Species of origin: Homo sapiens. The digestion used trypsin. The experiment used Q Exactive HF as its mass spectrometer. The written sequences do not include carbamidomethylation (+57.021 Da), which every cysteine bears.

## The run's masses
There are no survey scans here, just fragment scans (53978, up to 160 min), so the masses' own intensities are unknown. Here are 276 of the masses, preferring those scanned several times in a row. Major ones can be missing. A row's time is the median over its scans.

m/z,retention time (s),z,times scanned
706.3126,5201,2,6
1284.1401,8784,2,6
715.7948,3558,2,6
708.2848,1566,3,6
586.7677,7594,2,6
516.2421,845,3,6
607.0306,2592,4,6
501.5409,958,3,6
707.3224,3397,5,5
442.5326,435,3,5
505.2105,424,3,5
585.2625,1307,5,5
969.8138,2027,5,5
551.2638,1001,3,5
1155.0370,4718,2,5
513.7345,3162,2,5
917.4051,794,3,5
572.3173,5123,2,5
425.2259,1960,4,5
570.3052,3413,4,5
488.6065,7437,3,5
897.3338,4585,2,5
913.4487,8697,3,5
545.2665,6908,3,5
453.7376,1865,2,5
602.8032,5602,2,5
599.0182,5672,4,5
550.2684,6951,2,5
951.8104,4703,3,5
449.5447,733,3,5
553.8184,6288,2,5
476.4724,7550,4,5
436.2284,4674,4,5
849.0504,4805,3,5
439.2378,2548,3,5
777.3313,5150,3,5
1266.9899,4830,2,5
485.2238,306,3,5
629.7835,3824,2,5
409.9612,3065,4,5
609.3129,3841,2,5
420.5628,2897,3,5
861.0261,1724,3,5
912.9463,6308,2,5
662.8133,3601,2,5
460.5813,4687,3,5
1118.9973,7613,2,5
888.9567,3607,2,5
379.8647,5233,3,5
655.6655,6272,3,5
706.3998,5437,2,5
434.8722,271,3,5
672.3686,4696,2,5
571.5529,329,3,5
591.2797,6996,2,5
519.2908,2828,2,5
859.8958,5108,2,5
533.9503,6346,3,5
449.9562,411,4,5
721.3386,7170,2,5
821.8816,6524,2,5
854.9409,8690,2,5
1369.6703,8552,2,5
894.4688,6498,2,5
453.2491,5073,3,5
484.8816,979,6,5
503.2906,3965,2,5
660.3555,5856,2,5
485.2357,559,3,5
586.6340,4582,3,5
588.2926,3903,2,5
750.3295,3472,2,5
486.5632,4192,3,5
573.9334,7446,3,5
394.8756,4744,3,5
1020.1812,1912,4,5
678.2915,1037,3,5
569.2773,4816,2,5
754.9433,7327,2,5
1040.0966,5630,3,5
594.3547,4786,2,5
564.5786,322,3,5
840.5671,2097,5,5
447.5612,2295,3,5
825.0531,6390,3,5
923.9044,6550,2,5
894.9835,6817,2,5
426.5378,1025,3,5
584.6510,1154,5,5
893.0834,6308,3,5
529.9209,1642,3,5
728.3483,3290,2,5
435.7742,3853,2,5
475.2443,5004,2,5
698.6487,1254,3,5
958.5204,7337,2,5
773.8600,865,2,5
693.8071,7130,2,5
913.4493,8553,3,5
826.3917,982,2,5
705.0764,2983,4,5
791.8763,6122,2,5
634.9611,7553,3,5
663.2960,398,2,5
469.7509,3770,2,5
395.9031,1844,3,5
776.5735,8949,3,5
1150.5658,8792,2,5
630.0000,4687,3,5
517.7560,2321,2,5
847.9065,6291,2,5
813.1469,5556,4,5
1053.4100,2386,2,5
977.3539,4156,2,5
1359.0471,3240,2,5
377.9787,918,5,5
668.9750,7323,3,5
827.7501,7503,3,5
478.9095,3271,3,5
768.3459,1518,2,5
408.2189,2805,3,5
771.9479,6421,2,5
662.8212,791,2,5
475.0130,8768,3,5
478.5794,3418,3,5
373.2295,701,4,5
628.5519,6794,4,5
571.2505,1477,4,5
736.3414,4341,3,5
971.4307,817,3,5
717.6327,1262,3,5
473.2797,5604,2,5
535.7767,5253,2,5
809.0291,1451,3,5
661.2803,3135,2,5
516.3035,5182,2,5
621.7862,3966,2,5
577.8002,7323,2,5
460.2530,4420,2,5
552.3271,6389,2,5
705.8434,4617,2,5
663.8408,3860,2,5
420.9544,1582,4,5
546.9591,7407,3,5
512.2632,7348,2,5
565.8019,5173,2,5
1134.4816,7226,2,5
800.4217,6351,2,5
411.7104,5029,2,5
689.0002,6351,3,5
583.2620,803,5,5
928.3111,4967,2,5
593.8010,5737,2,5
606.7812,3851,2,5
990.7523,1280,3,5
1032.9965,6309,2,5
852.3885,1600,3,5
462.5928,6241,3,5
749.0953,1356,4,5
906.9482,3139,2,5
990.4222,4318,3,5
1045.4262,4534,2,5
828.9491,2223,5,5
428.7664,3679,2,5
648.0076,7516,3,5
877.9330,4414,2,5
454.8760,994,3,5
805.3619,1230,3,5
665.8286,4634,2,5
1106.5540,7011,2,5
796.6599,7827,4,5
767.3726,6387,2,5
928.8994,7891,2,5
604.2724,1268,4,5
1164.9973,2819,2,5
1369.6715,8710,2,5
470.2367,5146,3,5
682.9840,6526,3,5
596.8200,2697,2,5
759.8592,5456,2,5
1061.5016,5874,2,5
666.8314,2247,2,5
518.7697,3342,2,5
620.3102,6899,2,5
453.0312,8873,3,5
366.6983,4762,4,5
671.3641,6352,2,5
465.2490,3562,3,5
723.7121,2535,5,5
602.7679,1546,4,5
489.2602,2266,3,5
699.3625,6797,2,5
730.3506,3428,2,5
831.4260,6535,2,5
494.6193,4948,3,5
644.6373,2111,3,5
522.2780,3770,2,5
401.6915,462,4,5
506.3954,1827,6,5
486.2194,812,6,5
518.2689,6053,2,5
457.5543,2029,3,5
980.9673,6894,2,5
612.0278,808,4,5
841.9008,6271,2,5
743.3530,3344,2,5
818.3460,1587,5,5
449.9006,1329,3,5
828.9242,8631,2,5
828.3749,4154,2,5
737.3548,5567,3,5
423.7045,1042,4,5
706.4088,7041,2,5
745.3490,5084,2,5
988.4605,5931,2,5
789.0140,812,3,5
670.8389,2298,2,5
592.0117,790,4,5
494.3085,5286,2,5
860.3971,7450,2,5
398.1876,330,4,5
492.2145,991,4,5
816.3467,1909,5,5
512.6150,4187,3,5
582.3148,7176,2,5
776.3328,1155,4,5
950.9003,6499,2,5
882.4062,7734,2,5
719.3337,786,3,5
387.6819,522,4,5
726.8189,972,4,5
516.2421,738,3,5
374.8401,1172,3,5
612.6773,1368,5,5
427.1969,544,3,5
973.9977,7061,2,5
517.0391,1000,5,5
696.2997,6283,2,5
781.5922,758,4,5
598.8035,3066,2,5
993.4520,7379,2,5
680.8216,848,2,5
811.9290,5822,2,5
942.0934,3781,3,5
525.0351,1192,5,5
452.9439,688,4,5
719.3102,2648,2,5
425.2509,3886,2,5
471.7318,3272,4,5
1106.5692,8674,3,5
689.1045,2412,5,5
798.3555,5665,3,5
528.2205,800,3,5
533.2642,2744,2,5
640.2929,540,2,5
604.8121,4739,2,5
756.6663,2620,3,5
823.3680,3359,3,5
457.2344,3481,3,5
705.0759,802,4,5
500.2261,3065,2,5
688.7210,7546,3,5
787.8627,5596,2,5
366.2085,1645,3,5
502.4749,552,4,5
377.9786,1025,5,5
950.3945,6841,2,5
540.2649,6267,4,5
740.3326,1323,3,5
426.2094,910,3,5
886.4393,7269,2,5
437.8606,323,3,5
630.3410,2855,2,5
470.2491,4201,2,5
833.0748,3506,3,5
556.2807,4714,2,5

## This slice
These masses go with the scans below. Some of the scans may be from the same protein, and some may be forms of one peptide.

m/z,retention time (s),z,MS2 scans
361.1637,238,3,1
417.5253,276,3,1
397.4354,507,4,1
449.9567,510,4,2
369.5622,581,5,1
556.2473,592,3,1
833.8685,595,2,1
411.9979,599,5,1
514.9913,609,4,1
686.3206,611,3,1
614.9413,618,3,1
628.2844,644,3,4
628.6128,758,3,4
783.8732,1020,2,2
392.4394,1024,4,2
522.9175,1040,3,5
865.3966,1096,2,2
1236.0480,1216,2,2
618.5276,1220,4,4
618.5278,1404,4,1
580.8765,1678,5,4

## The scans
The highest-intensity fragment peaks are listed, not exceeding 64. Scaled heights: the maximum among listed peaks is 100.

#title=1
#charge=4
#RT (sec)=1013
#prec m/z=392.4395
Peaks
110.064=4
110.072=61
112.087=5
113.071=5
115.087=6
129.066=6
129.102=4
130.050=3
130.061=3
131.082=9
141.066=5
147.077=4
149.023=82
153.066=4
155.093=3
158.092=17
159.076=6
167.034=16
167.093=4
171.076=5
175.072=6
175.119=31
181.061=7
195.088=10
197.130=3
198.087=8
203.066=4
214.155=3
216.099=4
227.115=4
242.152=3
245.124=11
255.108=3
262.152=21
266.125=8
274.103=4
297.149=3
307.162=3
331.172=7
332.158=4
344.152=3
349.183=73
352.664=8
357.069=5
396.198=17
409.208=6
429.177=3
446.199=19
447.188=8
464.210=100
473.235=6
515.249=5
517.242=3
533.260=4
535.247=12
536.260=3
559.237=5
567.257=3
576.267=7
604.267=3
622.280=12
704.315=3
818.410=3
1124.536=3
Candidate: HGSR(+0.98)HQLQSADSSR [80%]
Peak identities: 175.12 is y1+, 262.15 is y2+, 349.18 is y3+, 464.21 is y4+, 535.25 is y5+, 622.28 is y6+, 195.09 is b2+, 576.27 is b5+, 704.32 is b6+, 352.66 is b6++, 409.21 is b7++, 473.24 is b8++, 158.09 is y1-NH3+, 245.12 is y2-NH3+, 331.17 is y3-H2O+, 332.16 is y3-NH3+, 446.20 is y4-H2O+, 447.19 is y4-NH3+, 517.24 is y5-H2O+, 604.27 is y6-H2O+, 559.24 is b5-NH3+, 344.15 is b6-NH3++, 167.09 is a2+, 131.08 is int(SA-CO), 141.07 is int(SA-H2O), 147.08 is int(SS-CO), 159.08 is int(SA), 175.07 is int(SS), 198.09 is int(QS-H2O), 203.07 is int(DS), 214.16 is int(QL-CO), 216.10 is int(QS), 242.15 is int(QL), 266.13 is int(HQ), 274.10 is int(SAD), 110.07 is imm(H), 112.09 is imm(R-NH3)

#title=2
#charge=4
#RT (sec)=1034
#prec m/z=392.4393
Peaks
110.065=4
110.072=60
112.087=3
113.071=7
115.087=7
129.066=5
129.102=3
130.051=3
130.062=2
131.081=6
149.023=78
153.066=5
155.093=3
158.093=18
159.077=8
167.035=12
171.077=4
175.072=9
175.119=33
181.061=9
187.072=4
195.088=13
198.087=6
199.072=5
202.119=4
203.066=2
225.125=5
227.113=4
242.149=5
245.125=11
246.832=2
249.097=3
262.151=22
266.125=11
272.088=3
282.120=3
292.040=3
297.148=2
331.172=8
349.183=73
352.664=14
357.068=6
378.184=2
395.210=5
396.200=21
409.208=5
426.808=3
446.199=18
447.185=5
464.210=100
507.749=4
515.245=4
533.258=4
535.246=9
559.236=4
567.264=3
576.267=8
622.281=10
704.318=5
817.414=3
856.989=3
Candidate: HGSR(+0.98)HQLQSADSSR [85%]
Peak identities: 175.12 is y1+, 262.15 is y2+, 349.18 is y3+, 464.21 is y4+, 535.25 is y5+, 622.28 is y6+, 195.09 is b2+, 282.12 is b3+, 576.27 is b5+, 704.32 is b6+, 352.66 is b6++, 817.41 is b7+, 409.21 is b7++, 158.09 is y1-NH3+, 245.13 is y2-NH3+, 331.17 is y3-H2O+, 446.20 is y4-H2O+, 447.19 is y4-NH3+, 559.24 is b5-NH3+, 507.75 is b9-H2O++, 131.08 is int(SA-CO), 159.08 is int(SA), 175.07 is int(SS), 187.07 is int(AD), 203.07 is int(DS), 242.15 is int(QL), 266.13 is int(HQ), 110.07 is imm(H), 112.09 is imm(R-NH3)

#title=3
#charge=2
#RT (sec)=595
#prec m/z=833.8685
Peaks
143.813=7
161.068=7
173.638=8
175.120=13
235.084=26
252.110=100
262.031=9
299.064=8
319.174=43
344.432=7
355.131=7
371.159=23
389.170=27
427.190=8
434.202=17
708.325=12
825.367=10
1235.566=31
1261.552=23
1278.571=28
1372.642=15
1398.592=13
Candidate: NHHGSAQ(+0.98)EQSRDGSR [40%] or NHHGSAQEQ(+0.98)SRDGSR [40%]
Peak identities (top candidate): 175.12 is y1+, 319.17 is y3+, 434.20 is y4+, 1278.57 is y12+, 708.33 is y13++, 252.11 is b2+, 389.17 is b3+, 1261.55 is y12-NH3+, 1398.59 is y13-NH3+, 235.08 is b2-NH3+, 371.16 is b3-H2O+

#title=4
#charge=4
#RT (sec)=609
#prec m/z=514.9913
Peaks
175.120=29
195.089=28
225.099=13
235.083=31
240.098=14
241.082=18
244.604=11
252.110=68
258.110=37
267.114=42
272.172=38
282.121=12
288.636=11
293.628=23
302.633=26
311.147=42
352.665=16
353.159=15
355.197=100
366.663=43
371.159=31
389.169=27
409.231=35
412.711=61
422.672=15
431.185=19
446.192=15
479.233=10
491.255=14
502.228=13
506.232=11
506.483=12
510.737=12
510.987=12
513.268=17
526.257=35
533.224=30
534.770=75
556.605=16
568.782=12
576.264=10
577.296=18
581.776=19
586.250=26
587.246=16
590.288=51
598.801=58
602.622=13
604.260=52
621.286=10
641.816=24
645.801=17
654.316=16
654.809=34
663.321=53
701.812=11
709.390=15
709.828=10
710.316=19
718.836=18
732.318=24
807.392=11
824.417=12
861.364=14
Candidate: NHHGSAQEQSR(+0.98)DGSRHPR [90%]
Peak identities: 175.12 is y1+, 272.17 is y2+, 409.23 is y3+, 709.39 is y6+, 355.20 is y6++, 824.42 is y7+, 412.71 is y7++, 491.26 is y8++, 534.77 is y9++, 598.80 is y10++, 663.32 is y11++, 602.62 is y16+++, 252.11 is b2+, 389.17 is b3+, 195.09 is b3++, 446.19 is b4+, 533.22 is b5+, 267.11 is b5++, 604.26 is b6+, 302.63 is b6++, 732.32 is b7+, 366.66 is b7++, 861.36 is b8+, 431.19 is b8++, 807.39 is y7-NH3+, 526.26 is y9-NH3++, 590.29 is y10-NH3++, 654.32 is y11-H2O++, 654.81 is y11-NH3++, 718.84 is y12-NH3++, 235.08 is b2-NH3+, 371.16 is b3-H2O+, 258.11 is b5-H2O++, 586.25 is b6-H2O+, 293.63 is b6-H2O++, 422.67 is b8-NH3++, 576.26 is a6+, 510.74 is parent-NH3++++, 282.12 is int(HGS), 353.16 is int(HGSA), 502.23 is int(EQSR(+0.98)), 510.99 is parent-NH3++++ M+1

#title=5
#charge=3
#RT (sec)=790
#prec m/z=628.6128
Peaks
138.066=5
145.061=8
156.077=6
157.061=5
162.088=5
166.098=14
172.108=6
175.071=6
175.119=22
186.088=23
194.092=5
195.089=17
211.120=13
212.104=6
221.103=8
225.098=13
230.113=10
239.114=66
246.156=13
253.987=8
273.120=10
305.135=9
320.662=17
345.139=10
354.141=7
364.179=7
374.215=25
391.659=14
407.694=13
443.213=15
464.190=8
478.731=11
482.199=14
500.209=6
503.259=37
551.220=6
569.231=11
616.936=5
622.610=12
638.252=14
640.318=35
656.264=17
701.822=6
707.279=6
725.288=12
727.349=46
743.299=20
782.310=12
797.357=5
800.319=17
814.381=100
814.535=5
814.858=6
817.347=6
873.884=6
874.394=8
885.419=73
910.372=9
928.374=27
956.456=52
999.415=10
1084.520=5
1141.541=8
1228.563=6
Candidate: HTQN(+0.98)SSSGQAASSHEQAR [90%] or HTQ(+0.98)NSSSGQAASSHEQAR [5%]
Positional isomers that this scan does not fully resolve.
Peak identities (top candidate): 175.12 is y1+, 246.16 is y2+, 374.22 is y3+, 503.26 is y4+, 640.32 is y5+, 320.66 is y5++, 727.35 is y6+, 364.18 is y6++, 814.38 is y7+, 407.69 is y7++, 885.42 is y8+, 443.21 is y8++, 956.46 is y9+, 478.73 is y9++, 1084.52 is y10+, 1141.54 is y11+, 1228.56 is y12+, 701.82 is y14++, 873.88 is y17++, 239.11 is b2+, 482.20 is b4+, 569.23 is b5+, 656.26 is b6+, 743.30 is b7+, 800.32 is b8+, 928.37 is b9+, 999.42 is b10+, 500.21 is b10++, 797.36 is y7-NH3+, 221.10 is b2-H2O+, 464.19 is b4-H2O+, 551.22 is b5-H2O+, 638.25 is b6-H2O+, 725.29 is b7-H2O+, 782.31 is b8-H2O+, 391.66 is b8-H2O++, 910.37 is b9-H2O+, 211.12 is a2+, 622.61 is parent-H2O+++, 145.06 is int(SG), 157.06 is int(SS-H2O), 175.07 is int(SS), 186.09 is int(GQ), 212.10 is int(TQ-H2O), 225.10 is int(SH), 230.11 is int(TQ), 273.12 is int(SGQ), 345.14 is int(TQN(+0.98)), 354.14 is int(SHE)

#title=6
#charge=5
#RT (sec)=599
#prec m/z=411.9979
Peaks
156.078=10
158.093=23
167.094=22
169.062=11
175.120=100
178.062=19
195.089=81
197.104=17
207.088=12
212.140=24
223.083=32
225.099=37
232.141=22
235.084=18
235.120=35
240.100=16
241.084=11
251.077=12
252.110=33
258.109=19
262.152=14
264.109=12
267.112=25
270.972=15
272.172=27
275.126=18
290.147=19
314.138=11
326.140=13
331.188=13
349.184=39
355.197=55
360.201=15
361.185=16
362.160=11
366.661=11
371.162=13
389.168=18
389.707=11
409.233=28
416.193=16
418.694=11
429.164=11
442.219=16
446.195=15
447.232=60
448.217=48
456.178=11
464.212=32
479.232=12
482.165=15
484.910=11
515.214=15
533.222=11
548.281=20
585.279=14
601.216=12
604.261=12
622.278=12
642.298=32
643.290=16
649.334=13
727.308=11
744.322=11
Against scan 4, this peptide measures about 0.98 Da lighter. The peaks in common include that scan's b5+, b5++, b6+, b7++, y1+, y2+, y3+ and y6++.
Candidate: NHHGSAQEQSRDGSRHPR [99%]
Peak identities: 175.12 is y1+, 272.17 is y2+, 409.23 is y3+, 355.20 is y6++, 442.22 is y11+++, 484.91 is y12+++, 252.11 is b2+, 389.17 is b3+, 195.09 is b3++, 446.20 is b4+, 533.22 is b5+, 267.11 is b5++, 604.26 is b6+, 366.66 is b7++, 158.09 is y1-NH3+, 235.08 is b2-NH3+, 371.16 is b3-H2O+, 429.16 is b4-NH3+, 515.21 is b5-H2O+, 258.11 is b5-H2O++, 416.19 is int(SRDG)

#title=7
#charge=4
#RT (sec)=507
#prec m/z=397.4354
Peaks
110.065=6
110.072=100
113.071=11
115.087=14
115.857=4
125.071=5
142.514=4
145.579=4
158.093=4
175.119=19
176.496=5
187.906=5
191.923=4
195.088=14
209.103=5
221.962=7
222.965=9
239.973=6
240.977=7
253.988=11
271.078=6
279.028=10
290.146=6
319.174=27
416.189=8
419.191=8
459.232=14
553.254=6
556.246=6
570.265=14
Candidate: DGSRHPRSHHEDR isolated at M+1 [90%]
Peak identities: 175.12 is y1+, 290.15 is y2+, 145.58 is y2++, 419.19 is y3+, 556.25 is y4+, 416.19 is b4+, 553.25 is b5+, 158.09 is y1-NH3+, 110.07 is imm(H)

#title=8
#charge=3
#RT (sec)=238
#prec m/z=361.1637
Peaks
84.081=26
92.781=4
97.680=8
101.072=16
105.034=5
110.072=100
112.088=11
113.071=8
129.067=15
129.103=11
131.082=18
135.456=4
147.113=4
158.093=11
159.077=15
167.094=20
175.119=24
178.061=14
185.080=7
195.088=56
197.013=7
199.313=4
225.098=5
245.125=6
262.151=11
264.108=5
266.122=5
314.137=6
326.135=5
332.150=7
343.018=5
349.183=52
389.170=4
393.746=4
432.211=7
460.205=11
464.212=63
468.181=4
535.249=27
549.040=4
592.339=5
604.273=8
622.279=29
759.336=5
Candidate: AGHGHSADSSR [99%]
Peak identities: 175.12 is y1+, 262.15 is y2+, 349.18 is y3+, 464.21 is y4+, 535.25 is y5+, 622.28 is y6+, 759.34 is y7+, 129.07 is b2+, 266.12 is b3+, 460.21 is b5+, 158.09 is y1-NH3+, 245.13 is y2-NH3+, 604.27 is y6-H2O+, 101.07 is a2+, 432.21 is a5+, 131.08 is int(SA-CO), 159.08 is int(SA), 167.09 is int(GH-CO), 195.09 is int(GH), 225.10 is int(HS), 389.17 is int(GHGH), 110.07 is imm(H), 112.09 is imm(R-NH3)

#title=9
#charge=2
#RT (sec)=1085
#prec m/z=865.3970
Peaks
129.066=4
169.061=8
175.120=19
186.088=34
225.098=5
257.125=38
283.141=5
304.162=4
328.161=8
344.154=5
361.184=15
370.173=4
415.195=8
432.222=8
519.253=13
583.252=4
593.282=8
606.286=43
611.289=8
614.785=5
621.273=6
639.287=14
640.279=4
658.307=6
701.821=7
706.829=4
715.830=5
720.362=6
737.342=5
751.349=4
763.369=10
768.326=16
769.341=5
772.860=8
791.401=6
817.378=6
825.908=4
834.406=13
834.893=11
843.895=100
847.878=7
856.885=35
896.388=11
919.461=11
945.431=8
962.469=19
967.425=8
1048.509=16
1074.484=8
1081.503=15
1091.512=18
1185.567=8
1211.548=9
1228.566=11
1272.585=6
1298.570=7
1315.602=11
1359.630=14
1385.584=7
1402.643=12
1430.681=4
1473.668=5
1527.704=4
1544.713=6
Candidate: GQAASSHEQAR(+0.98)SSAGER [90%]
Peak identities: 175.12 is y1+, 304.16 is y2+, 361.18 is y3+, 432.22 is y4+, 519.25 is y5+, 606.29 is y6+, 763.37 is y7+, 834.41 is y8+, 962.47 is y9+, 1091.51 is y10+, 1228.57 is y11+, 614.79 is y11++, 1315.60 is y12+, 658.31 is y12++, 1402.64 is y13+, 701.82 is y13++, 1473.67 is y14+, 737.34 is y14++, 1544.71 is y15+, 772.86 is y15++, 186.09 is b2+, 257.13 is b3+, 328.16 is b4+, 415.20 is b5+, 639.29 is b7+, 768.33 is b8+, 896.39 is b9+, 967.43 is b10+, 1211.55 is b12+, 1298.57 is b13+, 344.15 is y3-NH3+, 817.38 is y8-NH3+, 945.43 is y9-NH3+, 1074.48 is y10-NH3+, 169.06 is b2-NH3+, 621.27 is b7-H2O+, 769.34 is b16-H2O++, 611.29 is a7+, 856.89 is parent-NH3++, 129.07 is int(AG), 225.10 is int(SH)

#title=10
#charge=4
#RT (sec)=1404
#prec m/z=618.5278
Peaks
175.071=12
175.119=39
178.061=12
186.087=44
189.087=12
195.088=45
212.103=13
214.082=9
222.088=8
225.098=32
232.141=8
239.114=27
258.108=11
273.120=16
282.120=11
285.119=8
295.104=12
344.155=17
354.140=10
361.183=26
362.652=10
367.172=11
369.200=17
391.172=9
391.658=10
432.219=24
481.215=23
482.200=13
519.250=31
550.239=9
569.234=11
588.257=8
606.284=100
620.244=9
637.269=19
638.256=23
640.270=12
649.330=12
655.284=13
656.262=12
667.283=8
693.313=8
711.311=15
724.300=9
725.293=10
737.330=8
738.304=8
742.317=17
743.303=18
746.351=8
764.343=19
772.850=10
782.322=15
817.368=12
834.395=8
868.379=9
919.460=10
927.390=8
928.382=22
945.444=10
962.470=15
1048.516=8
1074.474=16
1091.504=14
Compared with scan 9, this peptide measures about 741.30 Da heavier. Shared peaks include scan 9's y4+, y5+, y6+, y8+, y9+, y10+, y14++ and y15++. Shifted by that mass: scan 9's b2+ to 927.39 (b9+ here).
Candidate: HTQNSSSGQAASSHEQAR(+0.98)SSAGER [90%]
Peak identities: 175.12 is y1+, 361.18 is y3+, 432.22 is y4+, 519.25 is y5+, 606.28 is y6+, 834.40 is y8+, 962.47 is y9+, 1091.50 is y10+, 737.33 is y14++, 772.85 is y15++, 239.11 is b2+, 367.17 is b3+, 481.22 is b4+, 655.28 is b6+, 742.32 is b7+, 927.39 is b9+, 344.16 is y3-NH3+, 746.35 is y7-NH3+, 817.37 is y8-NH3+, 945.44 is y9-NH3+, 1074.47 is y10-NH3+, 693.31 is y13-NH3++, 764.34 is y15-NH3++, 550.24 is b5-H2O+, 637.27 is b6-H2O+, 638.26 is b6-NH3+, 724.30 is b7-H2O+, 725.29 is b7-NH3+, 362.65 is b7-H2O++, 391.17 is b8-H2O++, 391.66 is b8-NH3++, 175.07 is int(SS), 186.09 is int(GQ), 225.10 is int(SH), 258.11 is int(EQ), 273.12 is int(SGQ), 354.14 is int(SHE), 482.20 is int(SHEQ)

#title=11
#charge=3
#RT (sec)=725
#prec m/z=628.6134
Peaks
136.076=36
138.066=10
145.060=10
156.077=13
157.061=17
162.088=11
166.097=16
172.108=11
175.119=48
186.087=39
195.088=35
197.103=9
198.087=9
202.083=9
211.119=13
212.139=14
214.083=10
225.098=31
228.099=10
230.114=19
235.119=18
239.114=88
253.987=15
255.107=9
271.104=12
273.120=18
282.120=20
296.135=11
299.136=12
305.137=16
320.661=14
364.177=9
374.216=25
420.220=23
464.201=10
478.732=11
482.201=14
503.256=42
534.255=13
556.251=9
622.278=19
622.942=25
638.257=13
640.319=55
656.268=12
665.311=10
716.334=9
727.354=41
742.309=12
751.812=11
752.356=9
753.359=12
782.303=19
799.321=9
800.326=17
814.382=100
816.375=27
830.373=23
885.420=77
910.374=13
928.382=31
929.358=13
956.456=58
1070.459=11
Same precursor as scan 5. The peaks in common include that scan's y5+, y5++, y6+, y6++, y7+, y8+, y9+ and y9++.
Candidate: HTQN(+0.98)SSSGQAASSHEQAR [90%] or HTQ(+0.98)NSSSGQAASSHEQAR [10%]
Positional isomers that this scan does not fully resolve.
Peak identities (top candidate): 175.12 is y1+, 374.22 is y3+, 503.26 is y4+, 640.32 is y5+, 320.66 is y5++, 727.35 is y6+, 364.18 is y6++, 814.38 is y7+, 885.42 is y8+, 956.46 is y9+, 478.73 is y9++, 239.11 is b2+, 482.20 is b4+, 656.27 is b6+, 800.33 is b8+, 928.38 is b9+, 1070.46 is b11+, 534.26 is y10-NH3++, 638.26 is b6-H2O+, 782.30 is b8-H2O+, 910.37 is b9-H2O+, 211.12 is a2+, 622.94 is parent-NH3+++, 145.06 is int(SG), 186.09 is int(GQ), 197.10 is int(SH-CO), 225.10 is int(SH), 230.11 is int(TQ), 255.11 is int(SGQ-H2O), 273.12 is int(SGQ)

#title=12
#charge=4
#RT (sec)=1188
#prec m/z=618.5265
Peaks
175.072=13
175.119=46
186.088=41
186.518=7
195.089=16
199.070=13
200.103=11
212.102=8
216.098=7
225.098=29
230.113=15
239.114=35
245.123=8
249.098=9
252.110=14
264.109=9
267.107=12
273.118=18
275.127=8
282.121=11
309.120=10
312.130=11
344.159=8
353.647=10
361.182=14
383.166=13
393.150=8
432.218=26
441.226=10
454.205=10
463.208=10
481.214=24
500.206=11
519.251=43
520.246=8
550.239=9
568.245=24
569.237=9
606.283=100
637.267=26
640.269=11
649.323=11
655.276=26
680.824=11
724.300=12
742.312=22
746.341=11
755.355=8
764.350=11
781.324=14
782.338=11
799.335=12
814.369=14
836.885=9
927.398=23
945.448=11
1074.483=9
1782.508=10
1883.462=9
Same precursor as scan 10, but 4 min earlier. A modification may sit on another residue here, which would move the fragments between the two sites. Shared peaks include that scan's b6+, b7+, b9+, y1+, y3+, y4+, y5+ and y6+.
Candidate: HTQNSSSGQAASSHEQ(+0.98)ARSSAGER [75%] or HTQNSSSGQ(+0.98)AASSHEQARSSAGER [10%]
Peak identities (top candidate): 175.12 is y1+, 361.18 is y3+, 432.22 is y4+, 519.25 is y5+, 606.28 is y6+, 836.89 is y16++, 239.11 is b2+, 481.21 is b4+, 568.25 is b5+, 655.28 is b6+, 742.31 is b7+, 799.34 is b8+, 927.40 is b9+, 344.16 is y3-NH3+, 1074.48 is y10-NH3+, 463.21 is b4-H2O+, 550.24 is b5-H2O+, 637.27 is b6-H2O+, 724.30 is b7-H2O+, 781.32 is b8-H2O+, 175.07 is int(SS), 186.09 is int(GQ), 200.10 is int(QA), 212.10 is int(TQ-H2O), 216.10 is int(SAG), 225.10 is int(SH), 230.11 is int(TQ), 249.10 is int(HE-H2O), 267.11 is int(HE), 273.12 is int(SGQ), 312.13 is int(SSH), 383.17 is int(ASSH)

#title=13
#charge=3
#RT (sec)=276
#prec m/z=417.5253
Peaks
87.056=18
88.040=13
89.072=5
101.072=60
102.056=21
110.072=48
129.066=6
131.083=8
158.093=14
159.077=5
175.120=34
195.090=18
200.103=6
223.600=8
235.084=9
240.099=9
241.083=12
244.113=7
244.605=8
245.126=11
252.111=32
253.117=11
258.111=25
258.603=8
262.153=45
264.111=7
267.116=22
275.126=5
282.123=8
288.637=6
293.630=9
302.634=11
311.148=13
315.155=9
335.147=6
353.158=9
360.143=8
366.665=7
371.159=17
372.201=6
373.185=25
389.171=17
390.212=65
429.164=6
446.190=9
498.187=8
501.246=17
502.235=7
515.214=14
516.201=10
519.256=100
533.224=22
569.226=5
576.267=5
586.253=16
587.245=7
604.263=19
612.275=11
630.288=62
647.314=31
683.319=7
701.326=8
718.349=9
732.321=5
Against scan 6, this peptide measures about 805.40 Da lighter. Recurring here: scan 6's b3+, b3++, b4+, b5+, b5++, b6+, b7++ and y1+.
Candidate: NHHGSAQEQSR [99%]
Peak identities: 175.12 is y1+, 262.15 is y2+, 390.21 is y3+, 519.26 is y4+, 647.31 is y5+, 718.35 is y6+, 252.11 is b2+, 389.17 is b3+, 195.09 is b3++, 446.19 is b4+, 223.60 is b4++, 533.22 is b5+, 267.12 is b5++, 604.26 is b6+, 302.63 is b6++, 732.32 is b7+, 366.67 is b7++, 158.09 is y1-NH3+, 245.13 is y2-NH3+, 372.20 is y3-H2O+, 373.19 is y3-NH3+, 501.25 is y4-H2O+, 630.29 is y5-NH3+, 315.16 is y5-H2O++, 701.33 is y6-NH3+, 235.08 is b2-NH3+, 371.16 is b3-H2O+, 429.16 is b4-NH3+, 515.21 is b5-H2O+, 516.20 is b5-NH3+, 258.11 is b5-H2O++, 258.60 is b5-NH3++, 586.25 is b6-H2O+, 293.63 is b6-H2O++, 87.06 is a1+, 576.27 is a6+, 131.08 is int(SA-CO), 159.08 is int(SA), 200.10 is int(AQ), 264.11 is int(HGS-H2O), 275.13 is int(HH), 282.12 is int(HGS), 353.16 is int(HGSA), 101.07 is imm(Q), 102.06 is imm(E), 110.07 is imm(H)

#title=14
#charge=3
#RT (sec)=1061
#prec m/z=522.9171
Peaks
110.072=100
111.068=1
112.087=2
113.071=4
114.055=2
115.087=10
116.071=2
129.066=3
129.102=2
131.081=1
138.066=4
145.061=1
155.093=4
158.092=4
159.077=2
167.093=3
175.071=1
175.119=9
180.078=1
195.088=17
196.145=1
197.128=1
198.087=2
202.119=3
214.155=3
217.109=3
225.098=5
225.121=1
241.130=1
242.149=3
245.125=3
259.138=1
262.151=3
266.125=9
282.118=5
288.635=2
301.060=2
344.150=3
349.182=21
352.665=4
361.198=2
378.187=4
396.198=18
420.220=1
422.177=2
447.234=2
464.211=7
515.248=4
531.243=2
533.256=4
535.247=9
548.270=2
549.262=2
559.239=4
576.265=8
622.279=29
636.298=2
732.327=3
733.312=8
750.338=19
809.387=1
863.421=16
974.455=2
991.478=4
Same neutral mass as scan 2, in a different charge state and at about the same time. Recurring here: that scan's b5+, b6++, y1+, y2+, y3+, y4+, y5+ and y6+.
Candidate: HGSR(+0.98)HQLQSADSSR [90%]
Peak identities: 175.12 is y1+, 262.15 is y2+, 349.18 is y3+, 464.21 is y4+, 535.25 is y5+, 622.28 is y6+, 750.34 is y7+, 863.42 is y8+, 991.48 is y9+, 195.09 is b2+, 282.12 is b3+, 576.27 is b5+, 288.64 is b5++, 352.67 is b6++, 158.09 is y1-NH3+, 245.13 is y2-NH3+, 732.33 is y7-H2O+, 733.31 is y7-NH3+, 974.46 is y9-NH3+, 422.18 is b4-NH3+, 559.24 is b5-NH3+, 344.15 is b6-NH3++, 167.09 is a2+, 548.27 is a5+, 131.08 is int(SA-CO), 145.06 is int(GS), 159.08 is int(SA), 175.07 is int(SS), 214.16 is int(QL-CO), 242.15 is int(QL), 266.13 is int(HQ), 110.07 is imm(H), 112.09 is imm(R-NH3)

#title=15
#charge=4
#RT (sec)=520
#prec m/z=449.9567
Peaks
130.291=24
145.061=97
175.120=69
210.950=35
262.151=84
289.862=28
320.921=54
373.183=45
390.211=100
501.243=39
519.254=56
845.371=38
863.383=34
Relative to scan 13, this peptide measures about 546.24 Da heavier. The peaks in common include scan 13's y1+, y2+, y3+ and y4+.
Candidate: SGSASRNHHGSAQ(+0.98)EQSR [60%] or SGSASRN(+0.98)HHGSAQEQSR [25%]
Peak identities (top candidate): 175.12 is y1+, 262.15 is y2+, 390.21 is y3+, 519.25 is y4+, 863.38 is y8+, 145.06 is b2+, 373.18 is y3-NH3+, 501.24 is y4-H2O+, 845.37 is y8-H2O+

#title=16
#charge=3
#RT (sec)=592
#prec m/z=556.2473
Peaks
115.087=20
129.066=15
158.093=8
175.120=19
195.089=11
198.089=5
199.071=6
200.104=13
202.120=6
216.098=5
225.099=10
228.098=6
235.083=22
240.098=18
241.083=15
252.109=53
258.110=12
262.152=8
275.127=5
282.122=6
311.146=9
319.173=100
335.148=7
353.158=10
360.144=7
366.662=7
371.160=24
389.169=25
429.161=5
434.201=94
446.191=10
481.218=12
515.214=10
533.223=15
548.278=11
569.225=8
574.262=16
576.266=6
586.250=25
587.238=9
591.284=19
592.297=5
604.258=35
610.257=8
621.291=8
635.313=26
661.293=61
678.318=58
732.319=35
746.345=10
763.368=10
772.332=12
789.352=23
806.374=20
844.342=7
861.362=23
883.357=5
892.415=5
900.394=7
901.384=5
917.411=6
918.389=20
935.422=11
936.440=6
Relative to scan 4, the neutral mass is about 390.22 Da lighter. Recurring here: that scan's b3++, b4+, b5+, b6+, b7+, b7++, b8+ and y1+. Moved by the same mass: that scan's y6+ to 319.17 (y3+ here), y7+ to 434.20 (y4+ here).
Candidate: NHHGSAQEQSR(+0.98)DGSR [90%]
Peak identities: 175.12 is y1+, 262.15 is y2+, 319.17 is y3+, 434.20 is y4+, 591.28 is y5+, 678.32 is y6+, 806.37 is y7+, 935.42 is y8+, 252.11 is b2+, 389.17 is b3+, 195.09 is b3++, 446.19 is b4+, 533.22 is b5+, 604.26 is b6+, 732.32 is b7+, 366.66 is b7++, 861.36 is b8+, 158.09 is y1-NH3+, 574.26 is y5-NH3+, 661.29 is y6-NH3+, 789.35 is y7-NH3+, 917.41 is y8-H2O+, 918.39 is y8-NH3+, 235.08 is b2-NH3+, 371.16 is b3-H2O+, 429.16 is b4-NH3+, 515.21 is b5-H2O+, 258.11 is b5-H2O++, 586.25 is b6-H2O+, 587.24 is b6-NH3+, 844.34 is b8-NH3+, 576.27 is a6+, 198.09 is int(QS-H2O), 200.10 is int(AQ), 216.10 is int(QS), 275.13 is int(HH), 282.12 is int(HGS), 353.16 is int(HGSA)

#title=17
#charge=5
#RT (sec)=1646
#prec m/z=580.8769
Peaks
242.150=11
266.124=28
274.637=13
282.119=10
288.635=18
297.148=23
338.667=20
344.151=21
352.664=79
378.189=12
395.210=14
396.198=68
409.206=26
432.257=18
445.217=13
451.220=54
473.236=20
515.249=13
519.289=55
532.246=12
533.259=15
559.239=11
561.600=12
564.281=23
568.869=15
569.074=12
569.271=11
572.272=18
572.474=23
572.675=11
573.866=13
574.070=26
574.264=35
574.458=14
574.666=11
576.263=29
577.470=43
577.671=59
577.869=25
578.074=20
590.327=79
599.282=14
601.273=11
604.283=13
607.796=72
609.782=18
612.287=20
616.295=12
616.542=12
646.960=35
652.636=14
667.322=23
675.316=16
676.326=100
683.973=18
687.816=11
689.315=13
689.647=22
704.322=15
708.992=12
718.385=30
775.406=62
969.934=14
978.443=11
Candidate: HGSRHQ(+0.98)LQSADSSRHSGTGHGQASSAVR isolated at M+1 [90%]
Peak identities: 432.26 is y4+, 519.29 is y5+, 590.33 is y6+, 718.39 is y7+, 775.41 is y8+, 564.28 is y12++, 607.80 is y13++, 676.33 is y14++, 451.22 is y14+++, 282.12 is b3+, 704.32 is b6+, 352.66 is b6++, 409.21 is b7++, 473.24 is b8++, 609.78 is b11++, 708.99 is b20+++, 599.28 is y13-NH3++, 667.32 is y14-H2O++, 344.15 is b6-NH3++, 601.27 is b11-NH3++, 687.82 is b13-H2O++, 242.15 is int(LQ)

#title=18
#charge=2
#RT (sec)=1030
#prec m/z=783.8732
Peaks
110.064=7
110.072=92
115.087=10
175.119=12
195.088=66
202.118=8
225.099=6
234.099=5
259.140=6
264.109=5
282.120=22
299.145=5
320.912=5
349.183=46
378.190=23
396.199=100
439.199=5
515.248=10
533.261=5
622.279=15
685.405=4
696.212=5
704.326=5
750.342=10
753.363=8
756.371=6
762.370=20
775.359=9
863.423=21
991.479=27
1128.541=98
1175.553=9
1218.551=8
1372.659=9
The same neutral mass as scan 14, at another charge. The peaks in common include scan 14's b2+, b3+, y1+, y3+, y6+, y7+, y8+ and y9+.
Candidate: HGSR(+0.98)HQLQSADSSR [90%]
Peak identities: 175.12 is y1+, 349.18 is y3+, 622.28 is y6+, 750.34 is y7+, 863.42 is y8+, 991.48 is y9+, 1128.54 is y10+, 1372.66 is y12+, 195.09 is b2+, 282.12 is b3+, 704.33 is b6+, 264.11 is b3-H2O+, 775.36 is parent-NH3++, 110.07 is imm(H)

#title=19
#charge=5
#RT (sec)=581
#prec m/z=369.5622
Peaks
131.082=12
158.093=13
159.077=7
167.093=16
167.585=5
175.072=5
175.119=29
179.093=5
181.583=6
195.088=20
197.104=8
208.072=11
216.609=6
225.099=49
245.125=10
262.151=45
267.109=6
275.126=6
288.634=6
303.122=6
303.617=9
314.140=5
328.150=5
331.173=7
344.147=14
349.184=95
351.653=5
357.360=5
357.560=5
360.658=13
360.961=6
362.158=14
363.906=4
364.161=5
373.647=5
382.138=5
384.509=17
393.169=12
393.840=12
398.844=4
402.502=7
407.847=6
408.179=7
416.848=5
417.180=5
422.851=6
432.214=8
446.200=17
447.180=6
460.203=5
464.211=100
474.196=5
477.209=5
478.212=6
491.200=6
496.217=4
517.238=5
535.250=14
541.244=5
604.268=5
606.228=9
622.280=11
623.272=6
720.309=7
Relative to scan 8, this peptide measures about 762.31 Da heavier. Recurring here: that scan's y1+, y2+, y3+, y4+, y5+ and y6+.
Candidate: SHHEDR(+0.98)AGHGHSADSSR [85%] or SHHEDRAGHGHSADSSR isolated at M+1 [5%]
The 1 Da shift has two readings: isotope or deamidation.
Peak identities (top candidate): 175.12 is y1+, 262.15 is y2+, 349.18 is y3+, 464.21 is y4+, 535.25 is y5+, 622.28 is y6+, 477.21 is y9++, 541.24 is y11++, 225.10 is b2+, 362.16 is b3+, 181.58 is b3++, 491.20 is b4+, 606.23 is b5+, 303.62 is b5++, 408.18 is b11+++, 158.09 is y1-NH3+, 245.13 is y2-NH3+, 331.17 is y3-H2O+, 446.20 is y4-H2O+, 447.18 is y4-NH3+, 517.24 is y5-H2O+, 604.27 is y6-H2O+, 344.15 is b3-H2O+, 373.65 is b6-NH3++, 197.10 is a2+, 131.08 is int(SA-CO), 159.08 is int(SA), 167.09 is int(GH-CO), 175.07 is int(SS), 195.09 is int(GH), 267.11 is int(HE), 275.13 is int(HH), 382.14 is int(HED)

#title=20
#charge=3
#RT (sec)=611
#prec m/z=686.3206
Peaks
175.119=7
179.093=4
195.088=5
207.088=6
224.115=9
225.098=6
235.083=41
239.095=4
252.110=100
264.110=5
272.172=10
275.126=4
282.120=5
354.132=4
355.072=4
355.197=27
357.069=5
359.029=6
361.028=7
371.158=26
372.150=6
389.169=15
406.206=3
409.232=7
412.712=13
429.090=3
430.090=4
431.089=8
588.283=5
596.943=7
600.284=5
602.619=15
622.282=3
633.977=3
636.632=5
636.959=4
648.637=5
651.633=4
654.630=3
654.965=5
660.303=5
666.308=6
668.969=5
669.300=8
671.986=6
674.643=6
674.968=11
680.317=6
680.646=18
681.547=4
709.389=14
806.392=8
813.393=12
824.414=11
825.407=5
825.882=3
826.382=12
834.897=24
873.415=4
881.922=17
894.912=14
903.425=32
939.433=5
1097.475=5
The same neutral mass as scan 4, at another charge and at about the same time. Shared peaks include scan 4's y1+, y2+, y3+, y6+, y6++, y7+, y7++ and y16+++.
Candidate: NHHGSAQEQSR(+0.98)DGSRHPR [70%] or NHHGSAQEQ(+0.98)SRDGSRHPR [10%] or NHHGSAQ(+0.98)EQSRDGSRHPR [10%]
Positional isomers that this scan does not fully resolve.
Peak identities (top candidate): 175.12 is y1+, 272.17 is y2+, 409.23 is y3+, 709.39 is y6+, 355.20 is y6++, 824.41 is y7+, 412.71 is y7++, 806.39 is y14++, 834.90 is y15++, 903.43 is y16++, 602.62 is y16+++, 252.11 is b2+, 389.17 is b3+, 195.09 is b3++, 825.88 is y15-H2O++, 826.38 is y15-NH3++, 894.91 is y16-NH3++, 235.08 is b2-NH3+, 371.16 is b3-H2O+, 224.12 is a2+, 680.32 is parent-H2O+++, 680.65 is parent-NH3+++, 264.11 is int(HGS-H2O), 275.13 is int(HH), 282.12 is int(HGS)

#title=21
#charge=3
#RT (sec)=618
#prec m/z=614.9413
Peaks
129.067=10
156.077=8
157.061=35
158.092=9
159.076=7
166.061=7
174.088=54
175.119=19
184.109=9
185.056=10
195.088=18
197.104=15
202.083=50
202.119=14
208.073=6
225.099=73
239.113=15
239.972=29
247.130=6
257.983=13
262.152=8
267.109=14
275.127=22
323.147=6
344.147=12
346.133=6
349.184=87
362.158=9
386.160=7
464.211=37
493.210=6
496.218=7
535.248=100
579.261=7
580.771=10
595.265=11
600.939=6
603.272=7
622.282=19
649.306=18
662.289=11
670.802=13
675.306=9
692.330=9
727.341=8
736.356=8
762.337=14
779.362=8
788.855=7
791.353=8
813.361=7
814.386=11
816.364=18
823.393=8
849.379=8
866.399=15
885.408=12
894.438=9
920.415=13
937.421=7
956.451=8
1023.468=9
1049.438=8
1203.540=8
Relative to scan 19, the neutral mass is about 0.97 Da lighter. The peaks in common include that scan's b2+, b3+, y1+, y2+, y3+, y4+, y5+ and y6+.
Candidate: SHHEDRAGHGHSADSSR [90%]
Peak identities: 175.12 is y1+, 262.15 is y2+, 349.18 is y3+, 464.21 is y4+, 535.25 is y5+, 622.28 is y6+, 816.36 is y8+, 225.10 is b2+, 362.16 is b3+, 762.34 is b6+, 158.09 is y1-NH3+, 344.15 is b3-H2O+, 197.10 is a2+, 129.07 is int(AG), 159.08 is int(SA), 195.09 is int(GH), 239.11 is int(HE-CO), 247.13 is int(HH-CO), 267.11 is int(HE), 275.13 is int(HH), 323.15 is int(AGHG)

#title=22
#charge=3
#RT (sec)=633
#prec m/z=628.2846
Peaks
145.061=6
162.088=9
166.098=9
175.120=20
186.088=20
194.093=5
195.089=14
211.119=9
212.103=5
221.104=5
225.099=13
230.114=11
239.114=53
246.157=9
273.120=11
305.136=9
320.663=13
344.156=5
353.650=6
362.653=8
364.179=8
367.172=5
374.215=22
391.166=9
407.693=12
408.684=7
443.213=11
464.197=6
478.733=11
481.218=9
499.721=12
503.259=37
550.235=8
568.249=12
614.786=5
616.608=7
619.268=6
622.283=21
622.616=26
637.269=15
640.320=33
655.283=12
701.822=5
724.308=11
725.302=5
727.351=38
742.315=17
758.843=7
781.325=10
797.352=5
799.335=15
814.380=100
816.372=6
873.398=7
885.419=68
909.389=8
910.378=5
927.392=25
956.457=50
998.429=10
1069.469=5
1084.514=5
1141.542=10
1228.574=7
Compared with scan 5, the neutral mass is about 0.98 Da lighter. Shared peaks include that scan's y8+, y8++, y9+, y9++, y10+, y11+, y12+ and y14++. Moved by the same mass: scan 5's b4+ to 481.22, b5+ to 568.25, b6+ to 655.28, b7+ to 742.32, b8+ to 799.34.
Candidate: HTQNSSSGQAASSHEQAR [99%]
Peak identities: 175.12 is y1+, 246.16 is y2+, 374.22 is y3+, 503.26 is y4+, 640.32 is y5+, 320.66 is y5++, 727.35 is y6+, 364.18 is y6++, 814.38 is y7+, 407.69 is y7++, 885.42 is y8+, 443.21 is y8++, 956.46 is y9+, 478.73 is y9++, 1084.51 is y10+, 1141.54 is y11+, 1228.57 is y12+, 614.79 is y12++, 701.82 is y14++, 758.84 is y15++, 873.40 is y17++, 239.11 is b2+, 367.17 is b3+, 481.22 is b4+, 568.25 is b5+, 655.28 is b6+, 742.32 is b7+, 799.34 is b8+, 927.39 is b9+, 464.20 is b9++, 998.43 is b10+, 499.72 is b10++, 1069.47 is b11+, 797.35 is y7-NH3+, 221.10 is b2-H2O+, 550.24 is b5-H2O+, 637.27 is b6-H2O+, 724.31 is b7-H2O+, 362.65 is b7-H2O++, 781.33 is b8-H2O+, 391.17 is b8-H2O++, 909.39 is b9-H2O+, 211.12 is a2+, 622.28 is parent-H2O+++, 622.62 is parent-NH3+++, 145.06 is int(SG), 186.09 is int(GQ), 212.10 is int(TQ-H2O), 225.10 is int(SH), 230.11 is int(TQ), 273.12 is int(SGQ), 344.16 is int(TQN)

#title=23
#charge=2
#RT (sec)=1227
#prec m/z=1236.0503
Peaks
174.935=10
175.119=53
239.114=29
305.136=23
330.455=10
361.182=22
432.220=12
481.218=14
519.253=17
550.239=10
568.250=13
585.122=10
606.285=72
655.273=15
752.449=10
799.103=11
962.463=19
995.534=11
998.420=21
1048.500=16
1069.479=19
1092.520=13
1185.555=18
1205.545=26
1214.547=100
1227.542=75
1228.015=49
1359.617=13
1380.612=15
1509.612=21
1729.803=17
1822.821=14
Same neutral mass as scan 10, at another charge, but 3 min earlier. A modification may sit on another residue here, which would move the fragments between the two sites. Shared peaks include that scan's b4+, b6+, y1+, y3+, y4+, y5+, y6+ and y9+.
Candidate: HTQNSSSGQAASSHEQ(+0.98)ARSSAGER [60%] or HTQNSSSGQAASSHEQARSSAGER isolated at M+1 [25%]
The 1 Da shift has two readings: isotope or deamidation.
Peak identities (top candidate): 175.12 is y1+, 361.18 is y3+, 432.22 is y4+, 519.25 is y5+, 606.29 is y6+, 962.46 is y9+, 1729.80 is y17+, 239.11 is b2+, 481.22 is b4+, 568.25 is b5+, 655.27 is b6+, 998.42 is b10+, 1069.48 is b11+, 1380.61 is b14+, 1509.61 is b15+, 550.24 is b5-H2O+, 1227.54 is parent-NH3++

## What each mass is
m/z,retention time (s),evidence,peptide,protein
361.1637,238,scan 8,AGHGHSADSSR,FLG
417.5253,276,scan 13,NHHGSAQEQSR,FLG
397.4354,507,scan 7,DGSRHPRSHHEDR isolated at M+1,FLG
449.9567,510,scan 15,SGSASRNHHGSAQ(+0.98)EQSR (uncertain),FLG
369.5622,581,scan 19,SHHEDR(+0.98)AGHGHSADSSR,FLG
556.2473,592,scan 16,NHHGSAQEQSR(+0.98)DGSR,FLG
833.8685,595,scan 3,NHHGSAQ(+0.98)EQSRDGSR (only a guess),"FLG, if the peptide is right"
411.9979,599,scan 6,NHHGSAQEQSRDGSRHPR,FLG
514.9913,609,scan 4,NHHGSAQEQSR(+0.98)DGSRHPR,FLG
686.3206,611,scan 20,NHHGSAQEQSR(+0.98)DGSRHPR (site uncertain),FLG
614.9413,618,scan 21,SHHEDRAGHGHSADSSR,FLG
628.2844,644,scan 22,HTQNSSSGQAASSHEQAR,FLG
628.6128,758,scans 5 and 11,HTQN(+0.98)SSSGQAASSHEQAR (site uncertain),FLG
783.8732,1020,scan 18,HGSR(+0.98)HQLQSADSSR,FLG
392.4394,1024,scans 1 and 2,HGSR(+0.98)HQLQSADSSR,FLG
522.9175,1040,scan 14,HGSR(+0.98)HQLQSADSSR,FLG
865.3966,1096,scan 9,GQAASSHEQAR(+0.98)SSAGER,FLG
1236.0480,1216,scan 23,HTQNSSSGQAASSHEQ(+0.98)ARSSAGER (uncertain),FLG
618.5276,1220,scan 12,HTQNSSSGQAASSHEQ(+0.98)ARSSAGER (uncertain),FLG
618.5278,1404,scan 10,HTQNSSSGQAASSHEQAR(+0.98)SSAGER,FLG
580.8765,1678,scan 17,HGSRHQ(+0.98)LQSADSSRHSGTGHGQASSAVR isolated at M+1,FLG

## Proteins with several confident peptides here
- Scans 2, 4, 5, 6, 7, 8, 9, 10, 11, 12, 13, 14, 15, 16, 17, 18, 19, 20, 21, 22 and 23: 12 peptides of Filaggrin (FLG, P20930). These scans cover residues 638-678 and 684-735 of its 4061 residues. Scans 1 and 3 may belong here too.